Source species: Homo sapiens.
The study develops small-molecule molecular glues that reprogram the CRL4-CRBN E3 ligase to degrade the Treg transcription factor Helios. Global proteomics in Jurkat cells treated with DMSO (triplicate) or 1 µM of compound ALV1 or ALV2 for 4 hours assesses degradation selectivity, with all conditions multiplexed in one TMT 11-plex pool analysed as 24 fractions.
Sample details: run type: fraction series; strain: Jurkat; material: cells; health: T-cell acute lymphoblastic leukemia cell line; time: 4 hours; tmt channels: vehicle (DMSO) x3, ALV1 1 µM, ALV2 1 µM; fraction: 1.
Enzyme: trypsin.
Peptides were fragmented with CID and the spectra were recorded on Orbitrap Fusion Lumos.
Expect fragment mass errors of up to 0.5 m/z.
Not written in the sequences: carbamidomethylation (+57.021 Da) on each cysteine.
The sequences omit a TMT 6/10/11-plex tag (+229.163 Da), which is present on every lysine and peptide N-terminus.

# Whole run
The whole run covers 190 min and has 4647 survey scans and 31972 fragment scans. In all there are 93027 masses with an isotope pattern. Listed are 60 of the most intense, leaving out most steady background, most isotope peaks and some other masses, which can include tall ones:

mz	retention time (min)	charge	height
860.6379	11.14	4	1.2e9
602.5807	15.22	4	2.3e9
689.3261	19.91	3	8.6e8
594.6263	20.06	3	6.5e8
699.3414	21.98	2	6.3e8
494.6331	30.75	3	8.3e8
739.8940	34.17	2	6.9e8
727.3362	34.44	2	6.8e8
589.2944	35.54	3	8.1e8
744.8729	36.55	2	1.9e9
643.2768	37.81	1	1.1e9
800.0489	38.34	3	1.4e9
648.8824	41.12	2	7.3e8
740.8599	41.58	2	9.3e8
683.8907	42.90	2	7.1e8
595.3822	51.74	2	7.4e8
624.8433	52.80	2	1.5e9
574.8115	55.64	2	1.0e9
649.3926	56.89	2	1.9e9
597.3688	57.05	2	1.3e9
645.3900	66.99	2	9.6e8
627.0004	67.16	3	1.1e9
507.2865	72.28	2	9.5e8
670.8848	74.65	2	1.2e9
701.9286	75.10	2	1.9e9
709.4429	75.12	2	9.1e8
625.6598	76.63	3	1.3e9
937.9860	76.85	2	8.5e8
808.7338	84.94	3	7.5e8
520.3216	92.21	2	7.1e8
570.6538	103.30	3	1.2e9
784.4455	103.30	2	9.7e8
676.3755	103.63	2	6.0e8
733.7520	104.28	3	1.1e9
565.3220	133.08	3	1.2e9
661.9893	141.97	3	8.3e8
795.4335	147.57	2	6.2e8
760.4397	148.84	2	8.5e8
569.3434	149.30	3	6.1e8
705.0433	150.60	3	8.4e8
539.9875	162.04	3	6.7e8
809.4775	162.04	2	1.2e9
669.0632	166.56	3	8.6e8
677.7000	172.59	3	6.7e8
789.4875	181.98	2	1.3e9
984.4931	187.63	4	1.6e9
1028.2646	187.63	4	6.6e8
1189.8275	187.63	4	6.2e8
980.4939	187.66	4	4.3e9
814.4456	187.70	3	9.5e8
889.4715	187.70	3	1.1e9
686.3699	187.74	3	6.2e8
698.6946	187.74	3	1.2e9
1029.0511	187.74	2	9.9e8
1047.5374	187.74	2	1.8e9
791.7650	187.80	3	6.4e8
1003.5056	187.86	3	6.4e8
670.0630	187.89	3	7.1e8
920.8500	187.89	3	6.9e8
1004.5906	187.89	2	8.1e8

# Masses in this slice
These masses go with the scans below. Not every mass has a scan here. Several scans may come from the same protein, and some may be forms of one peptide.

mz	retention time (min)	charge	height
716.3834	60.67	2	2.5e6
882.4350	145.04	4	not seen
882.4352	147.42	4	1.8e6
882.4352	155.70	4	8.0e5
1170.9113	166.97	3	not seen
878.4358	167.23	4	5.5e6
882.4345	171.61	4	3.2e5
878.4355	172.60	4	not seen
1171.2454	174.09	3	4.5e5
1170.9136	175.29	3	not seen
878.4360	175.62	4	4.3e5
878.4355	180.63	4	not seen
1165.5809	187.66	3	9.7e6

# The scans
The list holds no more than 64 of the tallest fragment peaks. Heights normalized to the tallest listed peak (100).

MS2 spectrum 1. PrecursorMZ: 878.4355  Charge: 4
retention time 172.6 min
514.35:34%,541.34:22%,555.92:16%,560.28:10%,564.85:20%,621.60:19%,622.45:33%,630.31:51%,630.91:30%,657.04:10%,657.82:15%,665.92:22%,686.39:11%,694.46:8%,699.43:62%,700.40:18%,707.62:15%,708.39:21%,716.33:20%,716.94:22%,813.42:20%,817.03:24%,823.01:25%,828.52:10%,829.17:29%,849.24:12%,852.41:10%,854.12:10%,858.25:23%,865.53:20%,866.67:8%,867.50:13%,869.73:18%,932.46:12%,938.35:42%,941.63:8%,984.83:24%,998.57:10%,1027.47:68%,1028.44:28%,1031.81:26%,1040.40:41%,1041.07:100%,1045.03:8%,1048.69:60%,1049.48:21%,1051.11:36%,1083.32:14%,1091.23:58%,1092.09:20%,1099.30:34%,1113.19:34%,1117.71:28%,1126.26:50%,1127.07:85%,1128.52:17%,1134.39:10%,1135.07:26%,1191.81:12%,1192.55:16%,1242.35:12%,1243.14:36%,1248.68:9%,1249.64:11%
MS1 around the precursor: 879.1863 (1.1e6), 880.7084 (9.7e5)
Suggested sequence: TPIGTPAMNMATPTPGHIM(+15.99)SMTPEQLQAWR
Certainty: tentative, 50%
Lower-ranked matches: TPIGTPAMNM(+15.99)ATPTPGHIMSMTPEQLQAWR (speculative, 30%); TPIGTPAM(+15.99)NMATPTPGHIMSMTPEQLQAWR (speculative, 5%)
The site of the modification is ambiguous.
Protein: Splicing factor 3B subunit 1 (SF3B1, O75533)
Annotation (top candidate): 1027.47 y8, 699.43 b5, 1048.69 y18++, 630.31 y10++, 938.35 y25+++, 514.35 y8++, 1099.30 y19++, 1028.44 y8 iso1, 1117.71 b20-H2O++, 541.34 b3, 700.40 b5 iso1, 1128.52 y9, 1083.32 b19++, 867.50 b7, 998.57 b8, 560.28 y4

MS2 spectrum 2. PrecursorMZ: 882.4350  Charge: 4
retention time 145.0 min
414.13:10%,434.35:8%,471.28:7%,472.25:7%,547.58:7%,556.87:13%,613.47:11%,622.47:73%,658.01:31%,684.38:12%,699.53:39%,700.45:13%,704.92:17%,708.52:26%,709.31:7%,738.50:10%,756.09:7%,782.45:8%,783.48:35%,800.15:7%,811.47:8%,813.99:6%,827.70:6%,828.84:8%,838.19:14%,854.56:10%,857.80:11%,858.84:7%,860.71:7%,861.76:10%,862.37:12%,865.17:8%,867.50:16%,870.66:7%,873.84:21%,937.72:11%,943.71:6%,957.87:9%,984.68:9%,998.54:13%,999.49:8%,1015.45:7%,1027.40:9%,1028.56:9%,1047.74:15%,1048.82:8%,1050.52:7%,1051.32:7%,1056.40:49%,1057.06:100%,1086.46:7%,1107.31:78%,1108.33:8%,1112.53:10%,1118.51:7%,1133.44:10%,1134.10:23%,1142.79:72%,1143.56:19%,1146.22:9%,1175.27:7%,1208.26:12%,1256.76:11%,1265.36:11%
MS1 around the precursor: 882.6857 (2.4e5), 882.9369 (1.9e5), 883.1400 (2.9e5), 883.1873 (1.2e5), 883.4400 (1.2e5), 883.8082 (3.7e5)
Suggested sequence: TPIGTPAMNMATPTPGHIM(+15.99)SM(+15.99)TPEQLQAWR
Certainty: good, 90%
Lower-ranked matches: n/a
Protein: Splicing factor 3B subunit 1 (SF3B1, O75533)
Annotation: 1107.31 y19++, 622.47 b10++, 1142.79 y20++, 1056.40 y18++, 699.53 b5, 783.48 y6-H2O, 658.01 b11++, 708.52 b12++, 704.92 y18+++, 867.50 b7, 998.54 b8, 700.45 b5 iso1, 1208.26 y21++, 1265.36 y22++, 738.50 y19+++, 414.13 y3-H2O, 1112.53 b9, 957.87 y16++, 1027.40 y8, 999.49 b8 iso1

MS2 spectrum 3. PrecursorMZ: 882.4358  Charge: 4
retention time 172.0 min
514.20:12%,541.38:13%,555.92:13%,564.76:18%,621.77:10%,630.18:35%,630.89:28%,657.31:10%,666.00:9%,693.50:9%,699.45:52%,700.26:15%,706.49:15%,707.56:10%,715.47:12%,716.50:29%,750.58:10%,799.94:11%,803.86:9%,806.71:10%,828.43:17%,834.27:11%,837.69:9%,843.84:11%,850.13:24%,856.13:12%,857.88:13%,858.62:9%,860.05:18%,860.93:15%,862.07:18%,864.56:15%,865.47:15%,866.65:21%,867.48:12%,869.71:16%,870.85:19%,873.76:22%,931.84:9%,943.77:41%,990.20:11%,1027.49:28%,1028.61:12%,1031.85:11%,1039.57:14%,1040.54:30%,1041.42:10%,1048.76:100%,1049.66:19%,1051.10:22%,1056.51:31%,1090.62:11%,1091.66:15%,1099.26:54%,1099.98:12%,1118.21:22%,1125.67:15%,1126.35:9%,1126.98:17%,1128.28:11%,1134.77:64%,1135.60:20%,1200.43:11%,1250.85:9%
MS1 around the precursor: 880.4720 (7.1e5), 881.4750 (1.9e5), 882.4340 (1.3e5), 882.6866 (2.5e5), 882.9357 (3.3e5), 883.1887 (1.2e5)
Suggested sequence: TPIGTPAMNM(+15.99)ATPTPGHIMSM(+15.99)TPEQLQAWR
Certainty: tentative, 40%
Lower-ranked matches: TPIGTPAM(+15.99)NMATPTPGHIMSM(+15.99)TPEQLQAWR (speculative, 30%); TPIGTPAMNM(+15.99)ATPTPGHIM(+15.99)SMTPEQLQAWR (speculative, 10%); TPIGTPAM(+15.99)NMATPTPGHIM(+15.99)SMTPEQLQAWR (speculative, 5%)
The site of the modification is ambiguous.
Protein: Splicing factor 3B subunit 1 (SF3B1, O75533)
Annotation (top candidate): 1048.76 y18++, 1134.77 y20++, 1099.26 y19++, 699.45 b5, 943.77 y25+++, 1027.49 y8, 700.26 b5 iso1, 541.38 b3, 1028.61 y8 iso1, 1250.85 b22++

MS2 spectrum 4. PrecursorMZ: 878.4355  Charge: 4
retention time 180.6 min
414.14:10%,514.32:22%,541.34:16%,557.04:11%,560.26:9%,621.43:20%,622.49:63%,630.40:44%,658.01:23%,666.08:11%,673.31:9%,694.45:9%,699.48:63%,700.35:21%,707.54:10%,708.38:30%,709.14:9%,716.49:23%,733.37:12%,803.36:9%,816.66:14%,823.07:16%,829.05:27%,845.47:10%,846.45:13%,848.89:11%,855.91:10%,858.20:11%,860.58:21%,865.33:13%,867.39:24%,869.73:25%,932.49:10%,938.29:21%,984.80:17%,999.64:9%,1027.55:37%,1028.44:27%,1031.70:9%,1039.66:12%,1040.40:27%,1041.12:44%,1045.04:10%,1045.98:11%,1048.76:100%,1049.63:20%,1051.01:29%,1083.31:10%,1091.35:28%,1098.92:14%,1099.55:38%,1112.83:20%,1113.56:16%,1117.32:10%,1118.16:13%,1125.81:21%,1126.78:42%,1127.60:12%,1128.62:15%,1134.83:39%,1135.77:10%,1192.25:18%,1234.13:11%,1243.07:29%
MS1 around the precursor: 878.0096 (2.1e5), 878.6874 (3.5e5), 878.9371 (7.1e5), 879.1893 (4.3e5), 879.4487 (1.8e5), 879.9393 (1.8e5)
Against scan 2, this peptide measures about 16.00 Da lighter. The peaks in common include scan 2's b5, b7, b10++, b12++ and y8. Shifted by that mass, divided by the ion's charge: scan 2's y18++ to 1048.76, y19++ to 1098.92, y20++ to 1134.83.
Suggested sequence: TPIGTPAMNMATPTPGHIM(+15.99)SMTPEQLQAWR
Certainty: fair, 80%
Lower-ranked matches: TPIGTPAMNMATPTPGHIMSM(+15.99)TPEQLQAWR (speculative, 20%)
The site of the modification is ambiguous.
Protein: Splicing factor 3B subunit 1 (SF3B1, O75533)
Annotation (top candidate): 1048.76 y18++, 622.49 b10++, 699.48 b5, 630.40 y10++, 1126.78 b20++, 1134.83 y20++, 1027.55 y8, 708.38 b12++, 1028.44 y8 iso1, 867.39 b7, 700.35 b5 iso1, 1192.25 b21++, 541.34 b3, 1128.62 y9, 1098.92 y19++, 1083.31 b19++, 855.91 b15++, 560.26 y4, 673.31 y5

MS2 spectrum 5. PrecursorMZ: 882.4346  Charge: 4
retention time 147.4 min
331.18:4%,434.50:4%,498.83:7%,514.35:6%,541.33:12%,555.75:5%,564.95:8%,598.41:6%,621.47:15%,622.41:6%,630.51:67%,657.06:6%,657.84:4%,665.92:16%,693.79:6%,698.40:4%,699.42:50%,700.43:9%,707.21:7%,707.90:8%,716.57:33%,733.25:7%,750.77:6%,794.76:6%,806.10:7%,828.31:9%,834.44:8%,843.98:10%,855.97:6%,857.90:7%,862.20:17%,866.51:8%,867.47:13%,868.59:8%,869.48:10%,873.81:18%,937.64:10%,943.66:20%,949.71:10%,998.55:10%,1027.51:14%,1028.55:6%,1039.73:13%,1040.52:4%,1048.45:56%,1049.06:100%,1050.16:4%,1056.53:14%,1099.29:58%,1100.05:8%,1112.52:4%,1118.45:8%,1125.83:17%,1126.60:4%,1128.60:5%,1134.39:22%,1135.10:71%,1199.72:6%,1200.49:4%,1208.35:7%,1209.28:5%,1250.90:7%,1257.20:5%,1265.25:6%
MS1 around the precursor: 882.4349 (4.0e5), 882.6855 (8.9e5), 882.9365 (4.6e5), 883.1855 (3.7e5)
The same precursor as scan 2, but 2 min later. A modification may sit on another residue here, which would move the fragments between the two sites. Shared peaks include scan 2's b5, b7, b8, b9, y8 and y22++.
Suggested sequence: TPIGTPAMNM(+15.99)ATPTPGHIMSM(+15.99)TPEQLQAWR
Certainty: fair, 75%
Lower-ranked matches: TPIGTPAMNM(+15.99)ATPTPGHIM(+15.99)SMTPEQLQAWR (speculative, 5%)
The site of the modification is ambiguous.
Protein: Splicing factor 3B subunit 1 (SF3B1, O75533)
Annotation (top candidate): 630.51 b10++, 1099.29 y19++, 1048.45 y18++, 699.42 b5, 716.57 b12++, 1134.39 y20++, 943.66 y25+++, 665.92 b11++, 1027.51 y8, 1039.73 y18-H2O++, 867.47 b7, 541.33 b3, 843.98 y22+++, 949.71 y16++, 998.55 b8, 700.43 b5 iso1, 868.59 b7 iso1, 564.95 y9++, 598.41 b4, 514.35 y8++, 1265.25 y22++, 1028.55 y8 iso1, 1128.60 y9, 1112.52 b9, 331.18 b1

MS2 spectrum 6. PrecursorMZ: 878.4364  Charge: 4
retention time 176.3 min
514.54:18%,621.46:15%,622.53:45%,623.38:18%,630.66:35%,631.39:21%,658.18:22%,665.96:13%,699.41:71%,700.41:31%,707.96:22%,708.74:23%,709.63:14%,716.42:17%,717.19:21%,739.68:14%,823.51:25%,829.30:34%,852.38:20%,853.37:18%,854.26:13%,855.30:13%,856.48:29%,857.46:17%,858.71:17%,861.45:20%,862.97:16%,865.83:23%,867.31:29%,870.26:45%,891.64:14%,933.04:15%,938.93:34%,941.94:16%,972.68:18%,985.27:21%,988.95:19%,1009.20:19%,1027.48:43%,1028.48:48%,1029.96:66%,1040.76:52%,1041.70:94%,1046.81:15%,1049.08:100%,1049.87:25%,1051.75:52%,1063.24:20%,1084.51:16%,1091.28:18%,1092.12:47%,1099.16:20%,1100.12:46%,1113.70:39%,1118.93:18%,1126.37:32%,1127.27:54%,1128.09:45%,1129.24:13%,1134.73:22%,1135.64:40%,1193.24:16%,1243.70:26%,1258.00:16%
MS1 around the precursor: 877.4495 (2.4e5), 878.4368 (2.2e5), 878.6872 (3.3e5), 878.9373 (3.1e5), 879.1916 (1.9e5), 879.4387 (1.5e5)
Suggested sequence: TPIGTPAMNMATPTPGHIM(+15.99)SMTPEQLQAWR
Certainty: speculative, 30%
Lower-ranked matches: TPIGTPAMNM(+15.99)ATPTPGHIMSMTPEQLQAWR (speculative, 20%); TPIGTPAM(+15.99)NMATPTPGHIMSMTPEQLQAWR (speculative, 20%); TPIGTPAMNMATPTPGHIMSM(+15.99)TPEQLQAWR (speculative, 15%)
The site of the modification is ambiguous.
Protein: Splicing factor 3B subunit 1 (SF3B1, O75533)
Annotation (top candidate): 699.41 b5, 1028.48 y28+++, 1027.48 y8, 1126.37 b20++, 700.41 b5 iso1, 867.31 b7, 1243.70 b10, 1134.73 y20++, 1099.16 y19++

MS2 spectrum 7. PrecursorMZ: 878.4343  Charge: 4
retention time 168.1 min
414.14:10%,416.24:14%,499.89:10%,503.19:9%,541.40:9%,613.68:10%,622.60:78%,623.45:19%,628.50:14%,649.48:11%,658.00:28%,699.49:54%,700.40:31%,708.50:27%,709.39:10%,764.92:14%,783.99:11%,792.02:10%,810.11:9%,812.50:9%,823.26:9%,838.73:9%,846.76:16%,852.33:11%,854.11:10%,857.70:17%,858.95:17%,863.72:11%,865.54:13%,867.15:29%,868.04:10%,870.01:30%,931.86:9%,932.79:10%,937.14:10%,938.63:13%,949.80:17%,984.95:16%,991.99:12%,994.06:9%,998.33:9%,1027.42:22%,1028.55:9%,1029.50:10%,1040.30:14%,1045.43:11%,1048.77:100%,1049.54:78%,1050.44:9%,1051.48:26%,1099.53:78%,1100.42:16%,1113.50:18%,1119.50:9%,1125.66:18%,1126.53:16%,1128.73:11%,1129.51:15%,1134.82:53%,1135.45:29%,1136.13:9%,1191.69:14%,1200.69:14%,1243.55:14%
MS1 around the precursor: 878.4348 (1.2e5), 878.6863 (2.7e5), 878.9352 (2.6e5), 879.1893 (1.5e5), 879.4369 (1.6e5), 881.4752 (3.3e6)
Against scan 2, the neutral mass is about 16.00 Da lighter. Shared peaks include scan 2's b8 and y8. Shifted by that mass, divided by the ion's charge: that scan's y18++ to 1048.77, y19++ to 1099.53, y20++ to 1134.82.
Suggested sequence: TPIGTPAMNMATPTPGHIM(+15.99)SMTPEQLQAWR
Certainty: fair, 75%
Lower-ranked matches: TPIGTPAMNMATPTPGHIMSM(+15.99)TPEQLQAWR (speculative, 15%)
The site of the modification is ambiguous.
Protein: Splicing factor 3B subunit 1 (SF3B1, O75533)
Annotation (top candidate): 1048.77 y18++, 1099.53 y19++, 699.49 y18+++ or b5, 1134.82 y20++, 1027.42 y8, 1243.55 b10, 414.14 y3-H2O, 541.40 b3, 998.33 b8, 1028.55 y8 iso1

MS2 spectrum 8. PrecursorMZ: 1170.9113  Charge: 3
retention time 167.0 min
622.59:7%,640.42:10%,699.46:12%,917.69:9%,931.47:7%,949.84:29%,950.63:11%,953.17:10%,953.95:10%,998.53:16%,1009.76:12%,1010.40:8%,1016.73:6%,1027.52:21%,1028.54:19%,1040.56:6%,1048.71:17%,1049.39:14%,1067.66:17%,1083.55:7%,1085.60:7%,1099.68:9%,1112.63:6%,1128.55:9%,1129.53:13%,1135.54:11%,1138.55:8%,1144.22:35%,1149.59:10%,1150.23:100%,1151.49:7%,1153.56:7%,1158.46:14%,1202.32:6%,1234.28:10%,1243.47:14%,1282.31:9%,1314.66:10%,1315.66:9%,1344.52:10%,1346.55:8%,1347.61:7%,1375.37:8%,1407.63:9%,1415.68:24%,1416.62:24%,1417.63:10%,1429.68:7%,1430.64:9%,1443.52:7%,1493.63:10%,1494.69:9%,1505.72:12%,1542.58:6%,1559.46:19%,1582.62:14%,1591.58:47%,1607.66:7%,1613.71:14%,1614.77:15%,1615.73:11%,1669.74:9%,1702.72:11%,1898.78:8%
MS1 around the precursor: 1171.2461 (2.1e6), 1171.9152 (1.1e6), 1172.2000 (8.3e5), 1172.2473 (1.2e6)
Relative to scan 2, this peptide measures about 16.00 Da lighter. Shared peaks include scan 2's b8, b9 and y8. Shifted by that mass, divided by the ion's charge: scan 2's y16++ to 949.84, y18++ to 1048.71.
Suggested sequence: TPIGTPAMNMATPTPGHIM(+15.99)SMTPEQLQAWR
Certainty: fair, 70%
Lower-ranked matches: TPIGTPAMNMATPTPGHIMSM(+15.99)TPEQLQAWR (speculative, 20%)
The site of the modification is ambiguous.
Protein: Splicing factor 3B subunit 1 (SF3B1, O75533)
Annotation (top candidate): 949.84 y16++, 1416.62 b12 iso1, 1415.68 b12, 1027.52 y8, 1048.71 y18++, 998.53 b8, 1614.77 b14 iso1, 1243.47 b10, 1613.71 b14, 699.46 b5 or y18+++, 1009.76 b18++, 1493.63 y12, 953.17 b17++, 1314.66 b11, 1315.66 b11 iso1, 1128.55 y9, 1282.31 b23-H2O++, 1346.55 y11, 1010.40 y8-NH3, 1347.61 y11 iso1, 1542.58 y28++, 1112.63 b9

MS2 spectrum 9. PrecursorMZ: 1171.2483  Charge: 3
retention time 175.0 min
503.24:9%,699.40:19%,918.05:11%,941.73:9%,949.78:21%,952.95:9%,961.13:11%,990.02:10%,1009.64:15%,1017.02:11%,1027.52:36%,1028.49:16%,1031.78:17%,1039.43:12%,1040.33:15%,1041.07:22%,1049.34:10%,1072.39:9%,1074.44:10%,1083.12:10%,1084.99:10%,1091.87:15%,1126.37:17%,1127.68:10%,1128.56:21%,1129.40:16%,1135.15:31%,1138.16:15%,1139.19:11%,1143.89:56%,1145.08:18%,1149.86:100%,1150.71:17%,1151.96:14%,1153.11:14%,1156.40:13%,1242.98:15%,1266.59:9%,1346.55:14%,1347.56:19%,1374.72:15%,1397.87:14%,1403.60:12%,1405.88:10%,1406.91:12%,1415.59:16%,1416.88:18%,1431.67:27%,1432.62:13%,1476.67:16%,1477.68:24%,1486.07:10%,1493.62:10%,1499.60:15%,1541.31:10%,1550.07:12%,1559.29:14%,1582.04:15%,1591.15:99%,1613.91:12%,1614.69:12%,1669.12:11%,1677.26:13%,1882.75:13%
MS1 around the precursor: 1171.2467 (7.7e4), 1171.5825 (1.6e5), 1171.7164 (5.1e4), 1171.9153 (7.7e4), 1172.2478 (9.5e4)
Suggested sequence: TPIGTPAM(+15.99)NMATPTPGHIMSMTPEQLQAWR with an M+1 precursor
Certainty: speculative, 35%
Lower-ranked matches: TPIGTPAMNMATPTPGHIM(+15.99)SMTPEQLQAWR with an M+1 precursor (speculative, 30%); TPIGTPAMNM(+15.99)ATPTPGHIMSMTPEQLQAWR with an M+1 precursor (speculative, 20%)
The site of the modification is ambiguous.
Protein: Splicing factor 3B subunit 1 (SF3B1, O75533)
Annotation (top candidate): 1591.15 y29++, 1027.52 y8, 1431.67 b12, 1477.68 y12, 1128.56 y9 or b9, 699.40 b5, 1126.37 y20++ or b20++, 1476.67 b26++ or y27-H2O++, 1028.49 y8 iso1, 1346.55 y11, 1432.62 b12 iso1, 1406.91 y25++, 961.13 b17++, 1669.12 b29++, 1083.12 b19++, 1486.07 y27++, 941.73 y16++

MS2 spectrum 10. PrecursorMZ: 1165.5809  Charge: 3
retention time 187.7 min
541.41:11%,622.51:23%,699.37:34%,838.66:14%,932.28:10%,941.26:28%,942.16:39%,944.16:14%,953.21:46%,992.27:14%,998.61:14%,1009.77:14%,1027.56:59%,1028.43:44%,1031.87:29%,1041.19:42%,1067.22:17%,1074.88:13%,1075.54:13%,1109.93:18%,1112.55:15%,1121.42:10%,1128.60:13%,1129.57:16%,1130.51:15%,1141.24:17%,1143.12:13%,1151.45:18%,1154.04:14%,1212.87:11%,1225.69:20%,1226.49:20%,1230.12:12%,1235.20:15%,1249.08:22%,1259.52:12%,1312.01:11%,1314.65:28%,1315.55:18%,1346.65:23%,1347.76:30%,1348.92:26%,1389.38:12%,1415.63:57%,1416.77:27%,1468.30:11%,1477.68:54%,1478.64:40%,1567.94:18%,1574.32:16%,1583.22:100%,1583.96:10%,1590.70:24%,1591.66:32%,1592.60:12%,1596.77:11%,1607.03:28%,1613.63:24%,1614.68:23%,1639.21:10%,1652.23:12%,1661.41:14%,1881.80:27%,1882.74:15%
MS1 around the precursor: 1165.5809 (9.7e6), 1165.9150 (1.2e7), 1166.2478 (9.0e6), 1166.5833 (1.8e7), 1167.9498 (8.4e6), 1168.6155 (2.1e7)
Compared with scan 2, the neutral mass is about 31.99 Da lighter. Recurring here: scan 2's b5, b8, b9 and y8. Shifted by that mass, divided by the ion's charge: that scan's y22++ to 1249.08.
Suggested sequence: TPIGTPAMNMATPTPGHIMSMTPEQLQAWR
Certainty: firm, 99%
Lower-ranked matches: n/a
Protein: Splicing factor 3B subunit 1 (SF3B1, O75533)
Annotation: 1583.22 y29++, 1027.56 y8, 1415.63 b12, 1477.68 y12, 953.21 b17++, 1028.43 y8 iso1, 1478.64 y12 iso1, 699.37 b5, 1347.76 b24++, 1314.65 b11, 1881.80 y16, 1416.77 b12 iso1, 1613.63 b14, 1590.70 y13, 1614.68 b14 iso1, 1346.65 y11, 1249.08 y22++, 1225.69 b22-H2O++ or b10-H2O, 1567.94 b28++, 1315.55 b11 iso1, 1882.74 y16 iso1, 1112.55 b9, 944.16 b17-H2O++, 998.61 b8, 992.27 y17++, 1009.77 b18++, 1074.88 b19++, 1128.60 y9, 1652.23 b29-NH3++ or b29-H2O++, 1259.52 y10, 1468.30 b26++, 1596.77 b14-NH3, 541.41 b3

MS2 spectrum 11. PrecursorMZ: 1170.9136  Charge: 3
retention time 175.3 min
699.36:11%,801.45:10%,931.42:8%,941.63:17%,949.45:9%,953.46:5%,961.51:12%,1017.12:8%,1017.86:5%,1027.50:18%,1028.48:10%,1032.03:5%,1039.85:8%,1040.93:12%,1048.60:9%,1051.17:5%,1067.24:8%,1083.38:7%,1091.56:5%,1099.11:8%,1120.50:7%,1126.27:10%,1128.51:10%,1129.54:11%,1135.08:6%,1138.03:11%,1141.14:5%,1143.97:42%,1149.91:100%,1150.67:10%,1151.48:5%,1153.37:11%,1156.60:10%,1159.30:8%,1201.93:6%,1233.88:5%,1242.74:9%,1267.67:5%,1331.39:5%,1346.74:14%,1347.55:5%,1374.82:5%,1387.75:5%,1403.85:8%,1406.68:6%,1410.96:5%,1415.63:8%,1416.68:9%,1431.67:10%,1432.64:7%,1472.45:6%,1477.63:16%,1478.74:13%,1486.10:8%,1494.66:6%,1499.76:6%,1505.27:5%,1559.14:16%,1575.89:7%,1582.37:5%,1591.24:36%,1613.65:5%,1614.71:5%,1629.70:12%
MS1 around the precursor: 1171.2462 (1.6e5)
Against scan 10, this peptide measures about 16.00 Da heavier. The peaks in common include that scan's b5, y8 and y12. Moved by the same mass, divided by the ion's charge: scan 10's b12 to 1431.67, b14 to 1629.70, b28++ to 1575.89, y29++ to 1591.24.
Suggested sequence: TPIGTPAM(+15.99)NMATPTPGHIMSMTPEQLQAWR
Certainty: tentative, 50%
Lower-ranked matches: TPIGTPAMNM(+15.99)ATPTPGHIMSMTPEQLQAWR (speculative, 35%)
The site of the modification is ambiguous.
Protein: Splicing factor 3B subunit 1 (SF3B1, O75533)
Annotation (top candidate): 1591.24 y29++, 1027.50 y8, 941.63 y16++, 1477.63 y12, 1346.74 y11 or b24-H2O++, 1478.74 y12 iso1, 1629.70 b14, 1040.93 y18++, 699.36 b5, 1126.27 y20++ or b20++, 801.45 y6, 1128.51 y9 or b9, 1431.67 b12, 1028.48 y8 iso1, 1242.74 b22++, 1432.64 b12 iso1, 1575.89 b28++, 1406.68 y25++

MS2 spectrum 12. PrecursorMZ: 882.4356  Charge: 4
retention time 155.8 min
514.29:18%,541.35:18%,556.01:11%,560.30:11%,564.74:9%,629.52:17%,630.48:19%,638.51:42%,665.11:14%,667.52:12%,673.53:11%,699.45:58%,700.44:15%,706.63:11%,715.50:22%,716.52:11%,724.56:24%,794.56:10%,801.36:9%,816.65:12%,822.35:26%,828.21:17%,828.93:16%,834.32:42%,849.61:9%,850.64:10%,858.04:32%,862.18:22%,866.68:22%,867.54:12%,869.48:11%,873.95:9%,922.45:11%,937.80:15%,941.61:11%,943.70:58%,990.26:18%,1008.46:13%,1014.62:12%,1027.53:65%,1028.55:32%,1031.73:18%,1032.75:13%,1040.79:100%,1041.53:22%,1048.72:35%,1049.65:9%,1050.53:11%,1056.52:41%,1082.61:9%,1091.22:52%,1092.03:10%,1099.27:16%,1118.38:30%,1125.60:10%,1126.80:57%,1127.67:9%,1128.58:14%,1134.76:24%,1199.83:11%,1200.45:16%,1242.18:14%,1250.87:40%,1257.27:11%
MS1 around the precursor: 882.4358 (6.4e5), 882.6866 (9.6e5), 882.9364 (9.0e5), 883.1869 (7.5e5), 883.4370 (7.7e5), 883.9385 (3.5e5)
Against scan 10, this peptide measures about 31.99 Da heavier. The peaks in common include that scan's b3, b5 and y8.
Suggested sequence: TPIGTPAM(+15.99)NM(+15.99)ATPTPGHIMSMTPEQLQAWR
Certainty: fair, 80%
Lower-ranked matches: TPIGTPAM(+15.99)NMATPTPGHIMSM(+15.99)TPEQLQAWR (speculative, 5%); TPIGTPAM(+15.99)NMATPTPGHIM(+15.99)SMTPEQLQAWR (speculative, 5%)
The site of the modification is ambiguous.
Protein: Splicing factor 3B subunit 1 (SF3B1, O75533)
Annotation (top candidate): 1040.79 y18++, 1027.53 y8, 943.70 y25+++, 699.45 b5, 1126.80 y20++, 1091.22 y19++ or b19++, 1250.87 b22++, 1028.55 y8 iso1, 1134.76 b20++, 630.48 y10++, 541.35 b3, 1200.45 y21++ or b21++, 700.44 b5 iso1, 1128.58 y9 or b9, 1014.62 b8, 941.61 y16++, 1257.27 y22++, 560.30 y4, 673.53 y5, 801.36 y6

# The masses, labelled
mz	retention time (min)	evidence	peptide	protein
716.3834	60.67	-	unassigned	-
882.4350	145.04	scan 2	TPIGTPAMNMATPTPGHIM(+15.99)SM(+15.99)TPEQLQAWR	SF3B1
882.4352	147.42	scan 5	TPIGTPAMNM(+15.99)ATPTPGHIMSM(+15.99)TPEQLQAWR (site uncertain)	SF3B1
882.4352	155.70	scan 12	TPIGTPAM(+15.99)NM(+15.99)ATPTPGHIMSMTPEQLQAWR (site uncertain)	SF3B1
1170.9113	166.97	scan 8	TPIGTPAMNMATPTPGHIM(+15.99)SMTPEQLQAWR (site uncertain)	SF3B1
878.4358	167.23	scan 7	TPIGTPAMNMATPTPGHIM(+15.99)SMTPEQLQAWR (site uncertain)	SF3B1
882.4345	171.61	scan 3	TPIGTPAMNM(+15.99)ATPTPGHIMSM(+15.99)TPEQLQAWR (site uncertain)	SF3B1
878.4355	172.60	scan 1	TPIGTPAMNMATPTPGHIM(+15.99)SMTPEQLQAWR (site uncertain)	SF3B1
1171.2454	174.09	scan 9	TPIGTPAM(+15.99)NMATPTPGHIMSMTPEQLQAWR with an M+1 precursor (site uncertain)	SF3B1
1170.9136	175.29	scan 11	TPIGTPAM(+15.99)NMATPTPGHIMSMTPEQLQAWR (site uncertain)	SF3B1
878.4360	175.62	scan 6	TPIGTPAMNMATPTPGHIM(+15.99)SMTPEQLQAWR (site uncertain)	SF3B1
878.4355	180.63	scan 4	TPIGTPAMNMATPTPGHIM(+15.99)SMTPEQLQAWR (site uncertain)	SF3B1
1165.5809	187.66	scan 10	TPIGTPAMNMATPTPGHIMSMTPEQLQAWR	SF3B1